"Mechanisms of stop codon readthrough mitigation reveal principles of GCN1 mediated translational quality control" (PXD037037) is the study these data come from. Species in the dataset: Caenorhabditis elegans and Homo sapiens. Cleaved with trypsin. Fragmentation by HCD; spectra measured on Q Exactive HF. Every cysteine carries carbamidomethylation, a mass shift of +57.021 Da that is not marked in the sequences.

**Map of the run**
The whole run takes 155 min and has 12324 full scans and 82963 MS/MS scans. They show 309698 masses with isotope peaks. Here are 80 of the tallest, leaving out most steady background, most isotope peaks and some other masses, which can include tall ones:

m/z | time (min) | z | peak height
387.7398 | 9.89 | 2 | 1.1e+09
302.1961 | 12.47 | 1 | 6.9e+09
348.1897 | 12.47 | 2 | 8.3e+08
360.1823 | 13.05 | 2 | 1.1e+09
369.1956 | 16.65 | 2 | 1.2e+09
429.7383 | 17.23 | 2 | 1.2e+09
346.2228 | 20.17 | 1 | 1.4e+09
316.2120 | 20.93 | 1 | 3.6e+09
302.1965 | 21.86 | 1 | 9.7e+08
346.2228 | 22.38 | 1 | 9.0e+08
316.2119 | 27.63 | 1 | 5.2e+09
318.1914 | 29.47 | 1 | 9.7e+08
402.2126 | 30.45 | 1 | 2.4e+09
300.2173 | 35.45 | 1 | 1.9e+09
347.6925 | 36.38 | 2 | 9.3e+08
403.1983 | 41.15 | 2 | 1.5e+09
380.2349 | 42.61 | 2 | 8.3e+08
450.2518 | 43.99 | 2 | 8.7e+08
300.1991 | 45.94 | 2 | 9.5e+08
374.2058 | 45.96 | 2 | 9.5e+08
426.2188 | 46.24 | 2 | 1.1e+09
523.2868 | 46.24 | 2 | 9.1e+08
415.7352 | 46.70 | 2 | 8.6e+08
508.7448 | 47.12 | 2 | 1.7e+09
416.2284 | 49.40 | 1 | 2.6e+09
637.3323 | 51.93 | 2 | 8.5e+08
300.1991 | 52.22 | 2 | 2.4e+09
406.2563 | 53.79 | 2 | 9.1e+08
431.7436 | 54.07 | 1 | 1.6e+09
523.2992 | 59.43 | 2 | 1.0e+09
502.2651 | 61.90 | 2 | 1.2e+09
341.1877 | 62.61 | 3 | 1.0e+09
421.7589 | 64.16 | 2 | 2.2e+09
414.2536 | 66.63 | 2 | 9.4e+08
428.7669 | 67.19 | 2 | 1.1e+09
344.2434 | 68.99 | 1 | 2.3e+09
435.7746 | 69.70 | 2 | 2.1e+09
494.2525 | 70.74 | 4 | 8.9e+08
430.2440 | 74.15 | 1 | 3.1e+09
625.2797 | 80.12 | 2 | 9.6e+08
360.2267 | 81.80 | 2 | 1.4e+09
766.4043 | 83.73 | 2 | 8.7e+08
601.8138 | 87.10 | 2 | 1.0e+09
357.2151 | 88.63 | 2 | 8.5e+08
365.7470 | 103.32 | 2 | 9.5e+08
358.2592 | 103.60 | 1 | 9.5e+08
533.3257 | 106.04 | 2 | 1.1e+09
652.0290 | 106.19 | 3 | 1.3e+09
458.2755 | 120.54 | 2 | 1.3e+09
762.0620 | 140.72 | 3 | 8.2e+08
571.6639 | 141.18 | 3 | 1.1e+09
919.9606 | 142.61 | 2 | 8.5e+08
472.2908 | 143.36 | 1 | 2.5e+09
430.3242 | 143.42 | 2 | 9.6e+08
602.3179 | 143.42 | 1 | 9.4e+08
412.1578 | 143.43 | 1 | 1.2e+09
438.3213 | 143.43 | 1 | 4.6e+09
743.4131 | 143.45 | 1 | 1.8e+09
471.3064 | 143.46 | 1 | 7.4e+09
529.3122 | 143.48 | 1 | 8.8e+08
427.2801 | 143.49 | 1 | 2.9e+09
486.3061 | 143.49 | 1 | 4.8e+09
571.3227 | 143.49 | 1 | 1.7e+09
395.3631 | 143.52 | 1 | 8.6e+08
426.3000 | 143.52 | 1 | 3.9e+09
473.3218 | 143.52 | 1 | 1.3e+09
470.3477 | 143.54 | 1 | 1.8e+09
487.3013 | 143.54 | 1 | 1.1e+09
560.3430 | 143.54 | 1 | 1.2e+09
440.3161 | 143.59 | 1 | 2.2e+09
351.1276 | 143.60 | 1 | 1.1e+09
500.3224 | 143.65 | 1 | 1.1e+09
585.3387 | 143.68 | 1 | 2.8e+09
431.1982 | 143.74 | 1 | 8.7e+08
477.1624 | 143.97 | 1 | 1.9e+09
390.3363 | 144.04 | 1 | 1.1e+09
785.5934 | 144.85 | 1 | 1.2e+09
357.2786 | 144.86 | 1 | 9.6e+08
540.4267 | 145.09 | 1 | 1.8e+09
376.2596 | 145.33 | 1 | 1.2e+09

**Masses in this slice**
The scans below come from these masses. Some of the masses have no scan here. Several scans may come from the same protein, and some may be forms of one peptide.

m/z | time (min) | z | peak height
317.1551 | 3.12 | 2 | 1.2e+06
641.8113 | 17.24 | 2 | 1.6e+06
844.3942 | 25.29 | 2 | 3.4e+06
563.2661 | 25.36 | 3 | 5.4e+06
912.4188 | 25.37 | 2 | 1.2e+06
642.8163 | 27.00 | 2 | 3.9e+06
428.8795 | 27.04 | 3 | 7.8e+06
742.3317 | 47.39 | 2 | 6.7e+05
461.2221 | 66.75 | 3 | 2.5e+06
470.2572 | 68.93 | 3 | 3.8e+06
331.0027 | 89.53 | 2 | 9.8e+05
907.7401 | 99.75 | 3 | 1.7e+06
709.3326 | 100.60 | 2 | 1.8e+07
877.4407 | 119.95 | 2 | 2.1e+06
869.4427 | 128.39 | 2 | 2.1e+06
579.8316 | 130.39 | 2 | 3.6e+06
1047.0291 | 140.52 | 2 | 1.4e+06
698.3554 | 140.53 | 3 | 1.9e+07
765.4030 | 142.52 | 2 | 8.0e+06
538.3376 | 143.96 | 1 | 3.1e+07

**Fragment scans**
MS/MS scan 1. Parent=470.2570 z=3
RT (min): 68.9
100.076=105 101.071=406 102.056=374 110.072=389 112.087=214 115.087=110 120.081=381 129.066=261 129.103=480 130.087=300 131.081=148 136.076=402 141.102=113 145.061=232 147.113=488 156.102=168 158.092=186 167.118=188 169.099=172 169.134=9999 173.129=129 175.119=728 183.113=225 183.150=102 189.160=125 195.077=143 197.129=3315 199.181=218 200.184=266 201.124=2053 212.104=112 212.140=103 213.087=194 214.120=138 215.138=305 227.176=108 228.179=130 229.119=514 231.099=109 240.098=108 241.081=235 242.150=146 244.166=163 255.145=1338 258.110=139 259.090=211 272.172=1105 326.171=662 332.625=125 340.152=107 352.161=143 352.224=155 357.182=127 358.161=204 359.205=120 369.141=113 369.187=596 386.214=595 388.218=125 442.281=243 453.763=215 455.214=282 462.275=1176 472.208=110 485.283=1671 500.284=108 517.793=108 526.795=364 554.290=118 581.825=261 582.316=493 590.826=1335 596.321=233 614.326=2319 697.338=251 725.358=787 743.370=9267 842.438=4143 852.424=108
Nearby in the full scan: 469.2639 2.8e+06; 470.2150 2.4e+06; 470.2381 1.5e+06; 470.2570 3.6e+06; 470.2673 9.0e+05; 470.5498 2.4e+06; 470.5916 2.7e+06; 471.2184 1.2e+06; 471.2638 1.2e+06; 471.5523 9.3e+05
Sequences that fit:
#1 DIQEPVREPLGR	0.70
Annotated peaks: imm. Q at 101.071 | imm. E at 102.056 | imm. R-17 at 112.087 | y1-17 at 158.092 | y1 at 175.119 | a2 at 201.124 | b2 at 229.119 | b3-17 at 340.152 | b3 at 357.182 | y4 at 442.281 | y8-17^2+ at 453.763 | y8^2+ at 462.275 | y9-18^2+ at 517.793 | y9^2+ at 526.795 | y5-17 at 554.290 | y10-18^2+ at 581.825 | y10-17^2+ at 582.316 | y10^2+ at 590.826

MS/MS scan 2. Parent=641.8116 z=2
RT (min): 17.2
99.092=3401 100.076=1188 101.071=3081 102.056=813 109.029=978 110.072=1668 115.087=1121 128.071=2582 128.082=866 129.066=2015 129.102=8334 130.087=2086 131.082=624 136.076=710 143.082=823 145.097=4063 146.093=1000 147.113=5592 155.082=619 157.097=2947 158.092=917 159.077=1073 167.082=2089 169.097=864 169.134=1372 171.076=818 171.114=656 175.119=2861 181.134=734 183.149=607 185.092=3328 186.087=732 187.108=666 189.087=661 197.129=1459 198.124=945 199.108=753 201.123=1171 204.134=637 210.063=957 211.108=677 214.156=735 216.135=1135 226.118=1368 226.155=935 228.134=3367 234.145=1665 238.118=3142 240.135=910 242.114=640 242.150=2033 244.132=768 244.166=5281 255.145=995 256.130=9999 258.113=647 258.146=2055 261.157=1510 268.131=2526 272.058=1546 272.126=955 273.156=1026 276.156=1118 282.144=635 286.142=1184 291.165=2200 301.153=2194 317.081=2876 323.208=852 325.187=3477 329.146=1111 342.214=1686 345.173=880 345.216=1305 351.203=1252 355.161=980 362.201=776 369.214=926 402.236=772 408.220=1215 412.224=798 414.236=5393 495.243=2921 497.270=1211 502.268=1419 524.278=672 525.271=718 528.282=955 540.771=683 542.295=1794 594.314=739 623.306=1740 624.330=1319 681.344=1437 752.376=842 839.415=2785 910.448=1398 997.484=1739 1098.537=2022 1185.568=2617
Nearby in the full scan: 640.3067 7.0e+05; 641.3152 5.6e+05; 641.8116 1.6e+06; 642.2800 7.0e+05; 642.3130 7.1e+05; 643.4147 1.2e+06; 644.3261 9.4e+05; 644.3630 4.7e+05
Sequences that fit:
#1 PSTSASASVSSSSK	0.99
Annotated peaks: y1-18 at 129.102 | y1-17 at 130.087 | y1 at 147.113 | a2 at 157.097 | b2-18 at 167.082 | b2 at 185.092 | y2-18 at 216.135 | y2 at 234.145 | a3 at 258.146 | b3-18 at 268.131 | b3 at 286.142 | b4-18 at 355.161 | y5 at 495.243 | y12-18^2+ at 540.771 | y6 at 594.314 | y7 at 681.344 | y8 at 752.376 | y9 at 839.415 | y10 at 910.448 | y11 at 997.484 | y12 at 1098.537 | y13 at 1185.568

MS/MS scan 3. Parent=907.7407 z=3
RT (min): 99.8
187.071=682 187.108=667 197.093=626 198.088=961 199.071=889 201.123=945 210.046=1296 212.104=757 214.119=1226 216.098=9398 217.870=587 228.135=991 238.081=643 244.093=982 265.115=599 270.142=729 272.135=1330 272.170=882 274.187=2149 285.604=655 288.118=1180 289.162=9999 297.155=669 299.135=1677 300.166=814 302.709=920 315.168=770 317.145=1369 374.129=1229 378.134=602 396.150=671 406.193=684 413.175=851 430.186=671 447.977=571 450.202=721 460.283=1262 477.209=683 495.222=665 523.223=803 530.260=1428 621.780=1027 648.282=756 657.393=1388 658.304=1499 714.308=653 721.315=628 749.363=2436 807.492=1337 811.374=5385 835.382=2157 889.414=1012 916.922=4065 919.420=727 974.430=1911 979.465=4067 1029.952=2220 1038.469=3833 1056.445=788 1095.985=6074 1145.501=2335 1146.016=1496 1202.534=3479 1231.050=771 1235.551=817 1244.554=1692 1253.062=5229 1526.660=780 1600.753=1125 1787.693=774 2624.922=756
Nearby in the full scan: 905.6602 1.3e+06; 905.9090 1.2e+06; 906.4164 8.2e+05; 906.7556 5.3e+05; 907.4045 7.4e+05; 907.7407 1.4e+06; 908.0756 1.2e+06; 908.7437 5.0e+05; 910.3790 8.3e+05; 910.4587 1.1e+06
Sequences that fit:
#1 SQTNVDQDYGDRFSQPAPYFDNR selected as M+1	0.99
Annotated peaks: b2-18 at 198.088 | b2-17 at 199.071 | internal NV at 214.119 | b2 at 216.098 | internal DQ at 244.093 | y2-17 at 272.135 | y2 at 289.162 | internal QPA at 297.155 | b3-18 at 299.135 | internal TNV at 315.168 | b3 at 317.145 | y6^2+ at 406.193 | b4-18 at 413.175 | internal PYFD at 523.223 | b5 at 530.260 | y5 at 714.308 | y12^2+ at 749.363 | y6 at 811.374 | y14^2+ at 835.382 | y15^2+ at 916.922 | y16^2+ at 974.430 | y8 at 979.465 | y17-17^2+ at 1029.952 | y17^2+ at 1038.469 | y18^2+ at 1095.985 | y19^2+ at 1145.501 | y20^2+ at 1202.534 | y21-17^2+ at 1244.554 | y21^2+ at 1253.062 | b13 at 1526.660

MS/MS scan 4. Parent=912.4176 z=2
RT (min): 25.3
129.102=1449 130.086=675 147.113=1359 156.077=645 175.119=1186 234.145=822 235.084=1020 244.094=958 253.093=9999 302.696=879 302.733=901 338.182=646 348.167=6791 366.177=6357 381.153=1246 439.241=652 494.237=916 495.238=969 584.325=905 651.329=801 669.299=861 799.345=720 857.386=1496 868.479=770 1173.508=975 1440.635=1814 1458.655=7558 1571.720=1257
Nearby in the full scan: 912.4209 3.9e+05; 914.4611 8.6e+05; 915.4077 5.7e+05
Sequences that fit:
#1 HDIPSTSSAASTSSSSSSK	0.90
Annotated peaks: y1-18 at 129.102 | y1-17 at 130.086 | y1 at 147.113 | y2 at 234.145 | b2-18 at 235.084 | b2 at 253.093 | a3 at 338.182 | b3-18 at 348.167 | b3 at 366.177 | y5 at 495.238 | y7 at 669.299 | y9 at 857.386 | y13 at 1173.508 | y16-18 at 1440.635 | y16 at 1458.655 | y17 at 1571.720

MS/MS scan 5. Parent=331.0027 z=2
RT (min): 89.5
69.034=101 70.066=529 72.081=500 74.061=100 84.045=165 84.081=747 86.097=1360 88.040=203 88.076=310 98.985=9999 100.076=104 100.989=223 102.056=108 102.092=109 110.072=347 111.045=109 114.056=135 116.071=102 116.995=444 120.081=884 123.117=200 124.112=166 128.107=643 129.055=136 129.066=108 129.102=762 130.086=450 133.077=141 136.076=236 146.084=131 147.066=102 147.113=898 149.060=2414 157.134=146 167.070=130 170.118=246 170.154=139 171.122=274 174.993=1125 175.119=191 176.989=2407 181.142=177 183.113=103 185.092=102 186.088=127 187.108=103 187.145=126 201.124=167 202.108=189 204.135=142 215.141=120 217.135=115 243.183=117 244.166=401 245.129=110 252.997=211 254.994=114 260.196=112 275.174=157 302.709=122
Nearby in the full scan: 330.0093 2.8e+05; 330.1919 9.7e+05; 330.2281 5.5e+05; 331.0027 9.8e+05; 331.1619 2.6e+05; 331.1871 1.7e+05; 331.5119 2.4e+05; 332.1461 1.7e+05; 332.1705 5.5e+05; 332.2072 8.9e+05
Sequences that fit: no reliable match

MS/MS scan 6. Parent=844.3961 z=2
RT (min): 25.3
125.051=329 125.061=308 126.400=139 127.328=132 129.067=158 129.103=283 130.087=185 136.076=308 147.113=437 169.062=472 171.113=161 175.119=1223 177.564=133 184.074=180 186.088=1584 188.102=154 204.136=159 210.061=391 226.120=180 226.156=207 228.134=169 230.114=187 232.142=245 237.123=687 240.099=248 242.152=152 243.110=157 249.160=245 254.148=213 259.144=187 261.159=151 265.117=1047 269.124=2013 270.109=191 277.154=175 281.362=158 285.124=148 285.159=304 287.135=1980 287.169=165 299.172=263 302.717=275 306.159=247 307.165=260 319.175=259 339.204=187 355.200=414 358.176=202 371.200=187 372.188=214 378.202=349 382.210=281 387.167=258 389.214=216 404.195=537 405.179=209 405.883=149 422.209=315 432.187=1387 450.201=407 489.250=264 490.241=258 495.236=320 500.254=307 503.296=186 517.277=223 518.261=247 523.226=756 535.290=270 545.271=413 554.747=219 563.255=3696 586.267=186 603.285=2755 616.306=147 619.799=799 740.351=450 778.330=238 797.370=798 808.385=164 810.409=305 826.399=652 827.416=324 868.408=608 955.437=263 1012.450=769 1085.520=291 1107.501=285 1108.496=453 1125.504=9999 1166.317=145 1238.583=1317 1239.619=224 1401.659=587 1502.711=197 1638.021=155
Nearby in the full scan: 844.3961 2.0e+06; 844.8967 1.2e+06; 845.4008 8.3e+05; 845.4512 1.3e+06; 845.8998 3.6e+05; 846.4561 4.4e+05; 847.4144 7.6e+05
Sequences that fit:
#1 GQTYLP(+15.99)GSAGHP(+15.99)GNSGR	0.90
Annotated peaks: internal AG at 129.067 | imm. Y at 136.076 | b2-17 at 169.062 | y1 at 175.119 | b2 at 186.088 | internal QT at 230.114 | y2 at 232.142 | internal TY-28 at 237.123 | internal YL-28 at 249.160 | a3 at 259.144 | internal TY at 265.117 | b3-18 at 269.124 | b3-17 at 270.109 | internal YL at 277.154 | b3 at 287.135 | y3 at 319.175 | internal TYL at 378.202 | b4-18 at 432.187 | b4 at 450.201 | y5 at 490.241 | internal P(+15.99)GSAGH at 523.226 | b5-18 at 545.271 | y12-17^2+ at 554.747 | y12^2+ at 563.255 | y6-17 at 586.267 | y6 at 603.285 | y13^2+ at 619.799 | y7 at 740.351 | y8 at 797.370 | y9 at 868.408 | y10 at 955.437 | y11 at 1012.450 | b11 at 1085.520 | y12-18 at 1107.501 | y12-17 at 1108.496 | y12 at 1125.504 | y13 at 1238.583 | y14 at 1401.659 | y15 at 1502.711

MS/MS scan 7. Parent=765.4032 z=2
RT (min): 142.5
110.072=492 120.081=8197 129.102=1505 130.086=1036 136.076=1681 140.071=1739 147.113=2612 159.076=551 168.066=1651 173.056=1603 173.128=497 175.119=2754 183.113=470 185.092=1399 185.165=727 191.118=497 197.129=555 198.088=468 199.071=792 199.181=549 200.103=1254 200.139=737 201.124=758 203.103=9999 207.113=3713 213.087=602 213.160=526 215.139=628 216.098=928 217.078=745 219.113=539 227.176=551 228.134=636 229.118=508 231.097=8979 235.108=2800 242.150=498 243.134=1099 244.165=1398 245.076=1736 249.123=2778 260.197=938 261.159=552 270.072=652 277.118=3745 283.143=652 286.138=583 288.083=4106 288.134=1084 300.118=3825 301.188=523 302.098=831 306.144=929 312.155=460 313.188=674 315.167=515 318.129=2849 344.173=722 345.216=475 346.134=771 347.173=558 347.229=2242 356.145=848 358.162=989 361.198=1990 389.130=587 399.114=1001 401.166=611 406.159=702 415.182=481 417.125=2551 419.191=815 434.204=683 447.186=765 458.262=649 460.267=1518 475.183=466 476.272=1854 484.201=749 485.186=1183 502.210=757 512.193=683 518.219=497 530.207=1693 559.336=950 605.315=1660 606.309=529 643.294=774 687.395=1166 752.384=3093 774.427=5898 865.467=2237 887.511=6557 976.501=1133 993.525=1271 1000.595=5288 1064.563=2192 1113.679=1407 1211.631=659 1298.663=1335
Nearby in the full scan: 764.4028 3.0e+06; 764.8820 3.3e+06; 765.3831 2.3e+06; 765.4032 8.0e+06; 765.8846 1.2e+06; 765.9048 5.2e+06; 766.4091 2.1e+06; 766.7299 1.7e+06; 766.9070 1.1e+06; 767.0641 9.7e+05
Sequences that fit:
#1 DGDELLLSQVVWR	0.99
Annotated peaks: b2 at 173.056 | y1 at 175.119 | b3-18 at 270.072 | b3 at 288.083 | internal GDE at 302.098 | internal SQV at 315.167 | y2-17 at 344.173 | internal DEL at 358.162 | y2 at 361.198 | a4 at 389.130 | b4-18 at 399.114 | internal GDEL at 415.182 | b4 at 417.125 | y3 at 460.267 | b5 at 530.207 | y4 at 559.336 | b6 at 643.294 | y5 at 687.395 | y6 at 774.427 | y7 at 887.511 | y8 at 1000.595 | y9 at 1113.679

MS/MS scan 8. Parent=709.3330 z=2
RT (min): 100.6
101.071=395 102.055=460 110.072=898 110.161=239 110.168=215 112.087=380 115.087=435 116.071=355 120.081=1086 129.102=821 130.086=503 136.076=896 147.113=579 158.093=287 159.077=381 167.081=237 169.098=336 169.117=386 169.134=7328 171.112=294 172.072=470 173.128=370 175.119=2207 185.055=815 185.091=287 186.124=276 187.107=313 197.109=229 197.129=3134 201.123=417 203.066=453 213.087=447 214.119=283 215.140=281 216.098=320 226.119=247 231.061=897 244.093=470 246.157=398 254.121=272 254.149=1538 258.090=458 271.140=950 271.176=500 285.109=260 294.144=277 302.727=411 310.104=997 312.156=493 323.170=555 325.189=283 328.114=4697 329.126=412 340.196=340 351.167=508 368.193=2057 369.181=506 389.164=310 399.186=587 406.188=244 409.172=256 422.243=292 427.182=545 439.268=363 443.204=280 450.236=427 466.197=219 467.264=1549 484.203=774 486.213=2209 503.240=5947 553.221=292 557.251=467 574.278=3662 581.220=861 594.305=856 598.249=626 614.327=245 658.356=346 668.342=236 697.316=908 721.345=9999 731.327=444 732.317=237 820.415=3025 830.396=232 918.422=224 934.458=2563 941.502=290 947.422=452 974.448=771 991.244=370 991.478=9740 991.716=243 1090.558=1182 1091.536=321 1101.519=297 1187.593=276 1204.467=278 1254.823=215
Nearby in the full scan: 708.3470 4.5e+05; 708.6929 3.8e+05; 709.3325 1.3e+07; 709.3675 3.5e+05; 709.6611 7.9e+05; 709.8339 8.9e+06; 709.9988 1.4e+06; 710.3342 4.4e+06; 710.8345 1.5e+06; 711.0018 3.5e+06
Sequences that fit:
#1 DDPVGNVFAPCAR	0.99
Annotated peaks: imm. R-17 at 112.087 | imm. F at 120.081 | y1-17 at 158.093 | internal AP at 169.098 | internal PV-28 at 169.134 | internal GN at 172.072 | y1 at 175.119 | internal DP-28 at 185.091 | internal NV-28 at 186.124 | internal PV at 197.129 | a2 at 203.066 | internal DP at 213.087 | internal NV at 214.119 | b2 at 231.061 | y2 at 246.157 | internal PVG at 254.149 | internal PC at 258.090 | internal VGN at 271.140 | b3-18 at 310.104 | internal DPV at 312.156 | b3 at 328.114 | internal APC at 329.126 | internal PVGN at 368.193 | y3-17 at 389.164 | a4 at 399.186 | y3 at 406.188 | b4-18 at 409.172 | b4 at 427.182 | b5-18 at 466.197 | internal PVGNV at 467.264 | b5 at 484.203 | y4-17 at 486.213 | y4 at 503.240 | y5-17 at 557.251 | y5 at 574.278 | b6-17 at 581.220 | y11^2+ at 594.305 | b6 at 598.249 | internal PVGNVF at 614.327 | b7 at 697.316 | y6 at 721.345 | y7 at 820.415 | y8 at 934.458 | y9-17 at 974.448 | y9 at 991.478 | y11 at 1187.593

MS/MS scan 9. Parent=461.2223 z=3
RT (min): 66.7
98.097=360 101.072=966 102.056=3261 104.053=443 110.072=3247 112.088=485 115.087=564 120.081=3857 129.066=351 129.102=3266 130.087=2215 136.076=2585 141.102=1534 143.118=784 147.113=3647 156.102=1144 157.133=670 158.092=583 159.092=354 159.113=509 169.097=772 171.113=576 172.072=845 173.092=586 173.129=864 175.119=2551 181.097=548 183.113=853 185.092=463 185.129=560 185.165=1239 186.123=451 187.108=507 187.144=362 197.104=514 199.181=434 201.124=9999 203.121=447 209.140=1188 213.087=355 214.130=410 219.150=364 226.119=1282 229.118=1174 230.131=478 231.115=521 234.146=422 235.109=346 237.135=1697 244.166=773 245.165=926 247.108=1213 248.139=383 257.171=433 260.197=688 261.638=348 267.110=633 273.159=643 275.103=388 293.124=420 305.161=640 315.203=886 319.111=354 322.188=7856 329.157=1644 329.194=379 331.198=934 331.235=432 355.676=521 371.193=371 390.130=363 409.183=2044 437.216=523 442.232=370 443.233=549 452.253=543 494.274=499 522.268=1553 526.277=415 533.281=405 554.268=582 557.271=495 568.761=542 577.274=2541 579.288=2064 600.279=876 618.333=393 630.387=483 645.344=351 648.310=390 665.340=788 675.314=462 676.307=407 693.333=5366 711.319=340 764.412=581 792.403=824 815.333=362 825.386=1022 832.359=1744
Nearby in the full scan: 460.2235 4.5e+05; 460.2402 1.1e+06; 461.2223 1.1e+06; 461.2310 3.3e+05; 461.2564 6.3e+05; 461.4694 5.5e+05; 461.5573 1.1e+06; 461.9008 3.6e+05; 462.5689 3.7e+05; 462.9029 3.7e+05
Sequences that fit:
#1 DIGRDPQYDFR	0.99
Annotated peaks: imm. Q at 101.072 | imm. R-17 at 112.088 | imm. F at 120.081 | imm. Y at 136.076 | y1-17 at 158.092 | y1 at 175.119 | a2 at 201.124 | b2 at 229.118 | y2-17 at 305.161 | y2 at 322.188 | internal GRD at 329.157 | y3 at 437.216 | b5 at 557.271 | y9-17^2+ at 568.761 | y9^2+ at 577.274 | y4 at 600.279 | y5-17 at 711.319 | y6 at 825.386

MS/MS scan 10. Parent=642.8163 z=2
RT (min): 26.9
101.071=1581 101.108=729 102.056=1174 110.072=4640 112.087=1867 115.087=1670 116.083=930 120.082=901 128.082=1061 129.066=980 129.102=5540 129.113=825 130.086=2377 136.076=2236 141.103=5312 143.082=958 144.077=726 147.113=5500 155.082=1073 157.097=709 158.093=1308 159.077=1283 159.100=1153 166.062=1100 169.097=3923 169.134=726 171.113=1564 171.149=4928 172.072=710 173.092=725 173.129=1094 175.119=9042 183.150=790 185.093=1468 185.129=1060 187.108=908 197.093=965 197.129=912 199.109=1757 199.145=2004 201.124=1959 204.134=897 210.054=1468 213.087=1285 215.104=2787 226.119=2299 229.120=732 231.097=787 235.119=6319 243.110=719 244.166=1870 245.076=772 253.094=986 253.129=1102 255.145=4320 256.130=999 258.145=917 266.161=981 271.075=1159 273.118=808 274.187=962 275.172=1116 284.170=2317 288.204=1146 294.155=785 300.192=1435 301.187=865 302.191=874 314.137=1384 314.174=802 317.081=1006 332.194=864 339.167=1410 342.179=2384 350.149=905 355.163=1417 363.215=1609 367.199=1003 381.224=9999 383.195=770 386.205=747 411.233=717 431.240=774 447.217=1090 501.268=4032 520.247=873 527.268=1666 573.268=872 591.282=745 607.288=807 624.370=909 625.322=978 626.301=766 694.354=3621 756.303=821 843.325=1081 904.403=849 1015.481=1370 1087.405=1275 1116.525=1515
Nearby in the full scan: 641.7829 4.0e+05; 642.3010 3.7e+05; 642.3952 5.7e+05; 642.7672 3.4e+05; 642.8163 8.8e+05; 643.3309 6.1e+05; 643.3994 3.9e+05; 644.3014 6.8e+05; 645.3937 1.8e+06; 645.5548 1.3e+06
Sequences that fit:
#1 APTGTYPTDPHK	0.99
Annotated peaks: imm. K at 101.108 | imm. H at 110.072 | y1-18 at 129.102 | y1-17 at 130.086 | imm. Y at 136.076 | a2 at 141.103 | y1 at 147.113 | b2 at 169.097 | internal PTG at 256.130 | y2-18 at 266.161 | y2 at 284.170 | internal PTD at 314.137 | y6-17^2+ at 339.167 | y3-18 at 363.215 | y3 at 381.224 | b6-18 at 573.268 | b6 at 591.282 | y11^2+ at 607.288 | y6 at 694.354 | b9 at 904.403 | y9 at 1015.481 | y10 at 1116.525

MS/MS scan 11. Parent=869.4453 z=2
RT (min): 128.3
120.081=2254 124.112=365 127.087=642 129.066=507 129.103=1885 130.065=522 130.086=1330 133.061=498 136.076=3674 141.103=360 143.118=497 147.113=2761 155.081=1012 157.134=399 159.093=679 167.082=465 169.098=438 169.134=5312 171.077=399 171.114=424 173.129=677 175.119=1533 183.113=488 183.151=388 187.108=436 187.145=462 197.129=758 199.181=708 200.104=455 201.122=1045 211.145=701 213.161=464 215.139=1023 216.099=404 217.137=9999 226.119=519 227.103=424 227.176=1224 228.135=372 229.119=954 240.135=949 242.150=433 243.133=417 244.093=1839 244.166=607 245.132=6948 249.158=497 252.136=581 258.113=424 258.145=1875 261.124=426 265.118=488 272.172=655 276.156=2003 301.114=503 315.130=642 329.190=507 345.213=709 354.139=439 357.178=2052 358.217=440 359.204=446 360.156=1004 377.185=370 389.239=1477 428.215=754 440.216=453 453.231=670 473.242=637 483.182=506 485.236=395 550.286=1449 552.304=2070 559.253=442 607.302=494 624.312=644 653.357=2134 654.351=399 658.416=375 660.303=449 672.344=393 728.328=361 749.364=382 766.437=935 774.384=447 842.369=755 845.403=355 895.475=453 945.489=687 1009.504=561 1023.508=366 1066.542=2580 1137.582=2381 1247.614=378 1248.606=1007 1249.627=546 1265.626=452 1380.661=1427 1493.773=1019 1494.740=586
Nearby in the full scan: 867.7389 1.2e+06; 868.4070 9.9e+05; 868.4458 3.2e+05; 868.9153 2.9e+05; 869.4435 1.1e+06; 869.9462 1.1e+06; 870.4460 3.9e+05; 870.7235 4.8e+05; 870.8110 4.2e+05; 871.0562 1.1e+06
Sequences that fit:
#1 IMLDQAGNELTYIEK	0.99
Annotated peaks: internal AG at 129.066 | y1-18 at 129.103 | y1-17 at 130.086 | imm. Y at 136.076 | y1 at 147.113 | internal LT-28 at 187.145 | internal LT-18 at 197.129 | internal QA at 200.104 | internal LD-28 at 201.122 | internal LT at 215.139 | internal DQ-28 at 216.099 | a2 at 217.137 | internal LD at 229.119 | internal EL at 243.133 | internal DQ at 244.093 | b2 at 245.132 | y2-18 at 258.145 | internal TY at 265.118 | y2 at 276.156 | internal GNE at 301.114 | internal DQA at 315.130 | internal LDQ at 357.178 | b3 at 358.217 | internal MLD at 360.156 | y3 at 389.239 | internal LDQA at 428.215 | b4 at 473.242 | y4 at 552.304 | y11-18^2+ at 624.312 | y5 at 653.357 | b6 at 672.344 | y6 at 766.437 | y7 at 895.475 | y9 at 1066.542 | y10 at 1137.582 | y11-18 at 1247.614 | y11-17 at 1248.606 | y11 at 1265.626 | y12 at 1380.661 | y13 at 1493.773

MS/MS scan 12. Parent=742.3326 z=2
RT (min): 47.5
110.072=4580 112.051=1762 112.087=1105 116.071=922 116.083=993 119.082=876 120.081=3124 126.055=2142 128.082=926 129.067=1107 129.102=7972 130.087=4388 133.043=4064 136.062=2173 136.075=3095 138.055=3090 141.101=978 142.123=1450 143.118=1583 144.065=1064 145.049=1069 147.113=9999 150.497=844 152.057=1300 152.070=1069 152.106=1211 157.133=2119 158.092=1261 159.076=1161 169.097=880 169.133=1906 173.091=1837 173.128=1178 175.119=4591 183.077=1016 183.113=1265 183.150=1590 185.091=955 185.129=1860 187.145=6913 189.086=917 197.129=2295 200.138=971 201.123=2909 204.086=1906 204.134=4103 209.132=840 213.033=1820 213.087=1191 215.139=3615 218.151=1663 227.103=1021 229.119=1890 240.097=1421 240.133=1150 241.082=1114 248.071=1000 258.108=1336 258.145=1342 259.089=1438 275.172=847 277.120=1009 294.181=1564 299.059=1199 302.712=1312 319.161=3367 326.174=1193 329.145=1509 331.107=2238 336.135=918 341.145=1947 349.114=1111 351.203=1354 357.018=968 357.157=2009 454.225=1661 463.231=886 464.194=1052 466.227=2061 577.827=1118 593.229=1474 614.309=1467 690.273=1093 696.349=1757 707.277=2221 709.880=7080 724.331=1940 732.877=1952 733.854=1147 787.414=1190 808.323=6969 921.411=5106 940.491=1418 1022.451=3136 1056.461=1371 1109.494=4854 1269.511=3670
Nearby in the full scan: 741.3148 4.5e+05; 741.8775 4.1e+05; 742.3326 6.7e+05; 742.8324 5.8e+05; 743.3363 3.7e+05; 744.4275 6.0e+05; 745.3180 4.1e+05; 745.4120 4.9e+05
Sequences that fit:
#1 LTCSTITNEQ(+0.98)CR	0.95
Annotated peaks: imm. R-17 at 112.087 | imm. C(cam) at 133.043 | y1-17 at 158.092 | y1 at 175.119 | a2 at 187.145 | b2-18 at 197.129 | b2 at 215.139 | internal TCS-18 at 331.107 | internal TCS at 349.114 | b3-18 at 357.157 | y3 at 464.194 | y4 at 593.229 | y5 at 707.277 | y6 at 808.323 | y7 at 921.411 | y8 at 1022.451 | y9 at 1109.494 | y10 at 1269.511

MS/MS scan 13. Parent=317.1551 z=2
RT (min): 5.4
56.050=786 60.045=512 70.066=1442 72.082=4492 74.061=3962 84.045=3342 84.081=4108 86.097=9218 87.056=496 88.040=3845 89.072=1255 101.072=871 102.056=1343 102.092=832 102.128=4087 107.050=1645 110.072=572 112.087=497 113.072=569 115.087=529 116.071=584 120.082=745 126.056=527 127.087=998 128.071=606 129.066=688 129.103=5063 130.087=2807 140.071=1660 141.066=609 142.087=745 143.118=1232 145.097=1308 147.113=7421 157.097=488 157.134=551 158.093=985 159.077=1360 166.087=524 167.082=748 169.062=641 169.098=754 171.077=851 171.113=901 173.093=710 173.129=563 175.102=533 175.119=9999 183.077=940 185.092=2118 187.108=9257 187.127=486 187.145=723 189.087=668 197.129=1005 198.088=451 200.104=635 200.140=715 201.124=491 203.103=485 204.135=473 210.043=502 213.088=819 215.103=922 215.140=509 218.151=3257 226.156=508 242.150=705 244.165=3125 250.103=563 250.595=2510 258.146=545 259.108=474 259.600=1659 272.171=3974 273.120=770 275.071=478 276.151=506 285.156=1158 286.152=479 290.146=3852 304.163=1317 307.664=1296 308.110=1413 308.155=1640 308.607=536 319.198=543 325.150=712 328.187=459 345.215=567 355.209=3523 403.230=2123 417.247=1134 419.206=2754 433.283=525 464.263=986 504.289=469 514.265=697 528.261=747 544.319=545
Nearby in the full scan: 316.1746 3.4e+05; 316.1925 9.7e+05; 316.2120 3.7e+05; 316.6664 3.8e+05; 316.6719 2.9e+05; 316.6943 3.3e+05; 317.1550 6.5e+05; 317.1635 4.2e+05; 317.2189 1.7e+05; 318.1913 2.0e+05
Sequences that fit:
#1 SGGGMPK	0.45
Annotated peaks: a1 at 60.045 | imm. P at 70.066 | imm. K-17 at 84.081 | y1-18 at 129.103 | y1-17 at 130.087 | y1 at 147.113 | y2-18 at 226.156 | y2 at 244.165 | b4 at 259.108 | precursor-18^2+ at 308.155

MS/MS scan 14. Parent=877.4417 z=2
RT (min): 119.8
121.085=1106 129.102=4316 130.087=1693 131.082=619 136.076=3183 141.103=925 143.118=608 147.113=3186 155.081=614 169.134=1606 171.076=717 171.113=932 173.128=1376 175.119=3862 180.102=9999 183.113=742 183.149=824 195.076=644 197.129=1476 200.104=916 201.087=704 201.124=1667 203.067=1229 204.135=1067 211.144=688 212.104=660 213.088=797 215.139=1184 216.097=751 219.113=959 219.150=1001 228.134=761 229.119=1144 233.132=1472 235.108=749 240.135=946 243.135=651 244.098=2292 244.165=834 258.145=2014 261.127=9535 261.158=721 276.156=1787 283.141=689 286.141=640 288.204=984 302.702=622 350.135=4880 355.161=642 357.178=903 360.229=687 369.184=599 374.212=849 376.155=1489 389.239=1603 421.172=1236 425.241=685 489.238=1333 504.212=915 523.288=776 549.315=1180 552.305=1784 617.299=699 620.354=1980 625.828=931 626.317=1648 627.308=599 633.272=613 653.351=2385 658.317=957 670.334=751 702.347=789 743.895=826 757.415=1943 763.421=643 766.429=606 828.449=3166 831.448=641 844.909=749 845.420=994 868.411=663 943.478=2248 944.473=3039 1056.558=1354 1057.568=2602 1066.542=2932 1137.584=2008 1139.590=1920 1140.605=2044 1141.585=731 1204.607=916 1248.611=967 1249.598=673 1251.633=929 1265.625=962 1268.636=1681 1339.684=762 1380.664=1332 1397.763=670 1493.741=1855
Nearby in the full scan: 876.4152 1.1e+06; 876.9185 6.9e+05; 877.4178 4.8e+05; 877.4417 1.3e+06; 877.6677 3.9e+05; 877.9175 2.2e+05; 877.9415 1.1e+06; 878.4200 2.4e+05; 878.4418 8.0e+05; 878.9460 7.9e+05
Relative to scan 11, this peptide measures about 15.99 Da heavier. The peaks in common include that scan's y3, y4, y5, y6, y9, y10, y12 and y13. Shifted by that mass: scan 11's b2 to 261.127, b3 to 374.212, b4 to 489.238.
Sequences that fit:
#1 IM(+15.99)LDQAGNELTYIEK	0.99
Annotated peaks: y1-18 at 129.102 | y1-17 at 130.087 | imm. Y at 136.076 | y1 at 147.113 | b2-64 at 197.129 | a2 at 233.132 | y2-18 at 258.145 | b2 at 261.127 | y2 at 276.156 | internal LDQ at 357.178 | b3 at 374.212 | internal M(+15.99)LD at 376.155 | y3 at 389.239 | b4-64 at 425.241 | b4 at 489.238 | internal M(+15.99)LDQ at 504.212 | y4 at 552.305 | b5 at 617.299 | y5 at 653.351 | y6 at 766.429 | y9 at 1066.542 | y10 at 1137.584 | y11-17 at 1248.611 | y12 at 1380.664 | y13 at 1493.741

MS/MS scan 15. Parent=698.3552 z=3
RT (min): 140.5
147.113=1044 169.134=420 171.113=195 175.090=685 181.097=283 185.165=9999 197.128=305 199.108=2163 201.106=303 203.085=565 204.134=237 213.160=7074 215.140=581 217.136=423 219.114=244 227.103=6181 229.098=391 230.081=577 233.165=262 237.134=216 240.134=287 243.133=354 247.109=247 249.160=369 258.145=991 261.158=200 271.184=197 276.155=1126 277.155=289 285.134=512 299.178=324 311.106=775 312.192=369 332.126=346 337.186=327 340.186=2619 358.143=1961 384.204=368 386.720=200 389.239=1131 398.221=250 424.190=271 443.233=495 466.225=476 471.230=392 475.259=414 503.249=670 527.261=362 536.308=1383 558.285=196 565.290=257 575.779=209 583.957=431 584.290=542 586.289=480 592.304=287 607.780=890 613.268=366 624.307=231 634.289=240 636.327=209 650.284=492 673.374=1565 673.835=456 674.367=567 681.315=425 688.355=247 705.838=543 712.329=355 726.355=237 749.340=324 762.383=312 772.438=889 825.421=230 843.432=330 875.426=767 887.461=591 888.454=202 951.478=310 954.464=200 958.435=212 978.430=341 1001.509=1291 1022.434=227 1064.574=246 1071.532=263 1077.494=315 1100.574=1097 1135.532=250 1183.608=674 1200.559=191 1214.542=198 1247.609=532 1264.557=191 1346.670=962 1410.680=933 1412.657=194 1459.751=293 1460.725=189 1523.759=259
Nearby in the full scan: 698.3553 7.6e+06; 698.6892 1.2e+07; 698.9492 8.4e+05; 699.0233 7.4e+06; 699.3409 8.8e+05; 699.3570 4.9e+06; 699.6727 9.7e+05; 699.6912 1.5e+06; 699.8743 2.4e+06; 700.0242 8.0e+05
Sequences that fit:
#1 VIMPEIYM(+15.99)VNDVHFIEK	0.99
Annotated peaks: y1 at 147.113 | a2 at 185.165 | internal PE-28 at 199.108 | b2 at 213.160 | internal EI-28 at 215.140 | internal M(+15.99)V-28 at 219.114 | internal PE at 227.103 | internal FI-28 at 233.165 | internal VH at 237.134 | internal EI at 243.133 | internal M(+15.99)V at 247.109 | internal IY-28 at 249.160 | y2-18 at 258.145 | internal FI at 261.158 | y2 at 276.155 | internal IY at 277.155 | internal HF at 285.134 | internal YM(+15.99) at 311.106 | y5^2+ at 337.186 | internal PEI at 340.186 | internal MPE at 358.143 | internal VHF at 384.204 | y6^2+ at 386.720 | y3 at 389.239 | internal HFI at 398.221 | internal IYM(+15.99) at 424.190 | internal IMPE at 471.230 | internal PEIY at 503.249 | internal HFIE at 527.261 | y4 at 536.308 | y14^3+ at 583.957 | y14^3+ iso1 at 584.290 | y10^2+ at 624.307 | internal PEIYM(+15.99) at 650.284 | y5 at 673.374 | y11^2+ at 705.838 | y12^2+ at 762.383 | y6 at 772.438 | y14-64^2+ at 843.432 | y14^2+ at 875.426 | y7 at 887.461 | y8 at 1001.509 | y9 at 1100.574 | y10-64 at 1183.608 | y10 at 1247.609 | y11-64 at 1346.670 | y11 at 1410.680 | y12-64 at 1459.751 | y12 at 1523.759

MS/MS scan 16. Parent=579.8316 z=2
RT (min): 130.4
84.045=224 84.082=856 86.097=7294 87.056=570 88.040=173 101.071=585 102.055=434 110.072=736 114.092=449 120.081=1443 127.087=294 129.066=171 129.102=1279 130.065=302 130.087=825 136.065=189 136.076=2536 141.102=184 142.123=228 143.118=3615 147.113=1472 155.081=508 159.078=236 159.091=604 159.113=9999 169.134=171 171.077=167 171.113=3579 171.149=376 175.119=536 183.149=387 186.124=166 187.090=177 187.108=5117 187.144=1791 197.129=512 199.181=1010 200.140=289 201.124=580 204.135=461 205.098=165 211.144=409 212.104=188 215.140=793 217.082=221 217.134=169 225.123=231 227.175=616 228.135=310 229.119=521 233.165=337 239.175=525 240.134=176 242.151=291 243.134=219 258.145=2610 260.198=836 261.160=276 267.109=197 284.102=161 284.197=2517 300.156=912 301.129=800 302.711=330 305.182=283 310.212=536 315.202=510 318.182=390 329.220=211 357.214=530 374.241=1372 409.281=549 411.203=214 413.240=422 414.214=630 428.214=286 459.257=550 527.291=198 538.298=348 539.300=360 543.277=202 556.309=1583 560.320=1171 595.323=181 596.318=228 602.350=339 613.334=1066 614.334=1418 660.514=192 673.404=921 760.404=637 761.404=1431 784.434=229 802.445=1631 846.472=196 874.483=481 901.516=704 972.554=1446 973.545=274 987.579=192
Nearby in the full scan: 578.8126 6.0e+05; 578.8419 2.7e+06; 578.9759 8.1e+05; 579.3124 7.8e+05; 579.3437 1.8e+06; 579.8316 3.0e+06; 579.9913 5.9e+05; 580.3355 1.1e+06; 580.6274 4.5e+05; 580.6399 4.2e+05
Sequences that fit:
#1 SVAVELWNLK	0.99
Annotated peaks: imm. E-18 at 84.045 | imm. K-17 at 84.082 | imm. L/I at 86.097 | imm. N at 87.056 | imm. E at 102.055 | y1-18 at 129.102 | y1-17 at 130.087 | internal VA-28 at 143.118 | y1 at 147.113 | imm. W at 159.091 | a2 at 159.113 | internal VA at 171.113 | b2 at 187.108 | internal NL-28 at 200.140 | internal VE-28 at 201.124 | internal EL-28 at 215.140 | internal EL-18 at 225.123 | internal NL at 228.135 | internal VE at 229.119 | b3-18 at 240.134 | internal EL at 243.134 | b3 at 258.145 | y2 at 260.198 | internal AVE at 300.156 | internal WN at 301.129 | a4 at 329.220 | b4 at 357.214 | y3 at 374.241 | internal AVEL at 413.240 | internal LWN at 414.214 | y4 at 560.320 | y5 at 673.404 | y6-18 at 784.434 | y6 at 802.445 | y7 at 901.516 | y8 at 972.554

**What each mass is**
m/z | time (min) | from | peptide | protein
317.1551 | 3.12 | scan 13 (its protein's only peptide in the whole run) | SGGGMPK (only a guess) | JAML, if the peptide is right (rests on one peptide)
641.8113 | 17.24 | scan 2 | PSTSASASVSSSSK | WD repeat-containing protein 89 (Q22540)
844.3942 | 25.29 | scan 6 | GQTYLP(+15.99)GSAGHP(+15.99)GNSGR | col-106
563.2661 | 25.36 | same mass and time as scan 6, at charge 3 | GQTYLP(+15.99)GSAGHP(+15.99)GNSGR | col-106
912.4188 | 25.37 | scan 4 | HDIPSTSSAASTSSSSSSK | WD repeat-containing protein 89 (Q22540)
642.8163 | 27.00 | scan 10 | APTGTYPTDPHK | pho-14
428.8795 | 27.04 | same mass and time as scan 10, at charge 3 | APTGTYPTDPHK | pho-14
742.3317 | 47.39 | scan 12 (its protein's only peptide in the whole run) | LTCSTITNEQ(+0.98)CR | phat-7 (rests on one peptide)
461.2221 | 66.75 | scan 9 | DIGRDPQYDFR | RNA-binding protein 6 (Q20711)
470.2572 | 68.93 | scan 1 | DIQEPVREPLGR (uncertain) | RNA-binding protein 6 (Q20711), if the peptide is right
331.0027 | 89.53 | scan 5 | not assigned | -
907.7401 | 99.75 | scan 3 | SQTNVDQDYGDRFSQPAPYFDNR selected as M+1 | RNA-binding protein 6 (Q20711)
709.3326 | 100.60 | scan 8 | DDPVGNVFAPCAR | pho-14
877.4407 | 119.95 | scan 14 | IM(+15.99)LDQAGNELTYIEK | plk-1
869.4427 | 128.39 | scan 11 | IMLDQAGNELTYIEK | plk-1
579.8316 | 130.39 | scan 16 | SVAVELWNLK | pho-14
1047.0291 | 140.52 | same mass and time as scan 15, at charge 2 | VIMPEIYM(+15.99)VNDVHFIEK | pho-14
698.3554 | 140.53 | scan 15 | VIMPEIYM(+15.99)VNDVHFIEK | pho-14
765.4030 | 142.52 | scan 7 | DGDELLLSQVVWR | pho-14
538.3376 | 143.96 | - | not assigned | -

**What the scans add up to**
- Scans 2 and 4: 2 peptides of WD repeat-containing protein 89 (CELE_T18D3.1, Q22540). These scans cover residues 393-406 and 412-430 of its 523 residues.
- Scans 3 and 9: 2 peptides of RNA-binding protein 6 (CELE_F53B3.6, Q20711). These scans cover residues 54-76 and 117-127 of its 321 residues. Scan 1 may belong here too.
- Scans 7, 8, 10, 15 and 16: 5 peptides of Histidine acid phosphatase (pho-14, O17373). These scans cover residues 49-61, 66-77, 179-191, 227-243 and 357-366 of its 440 residues.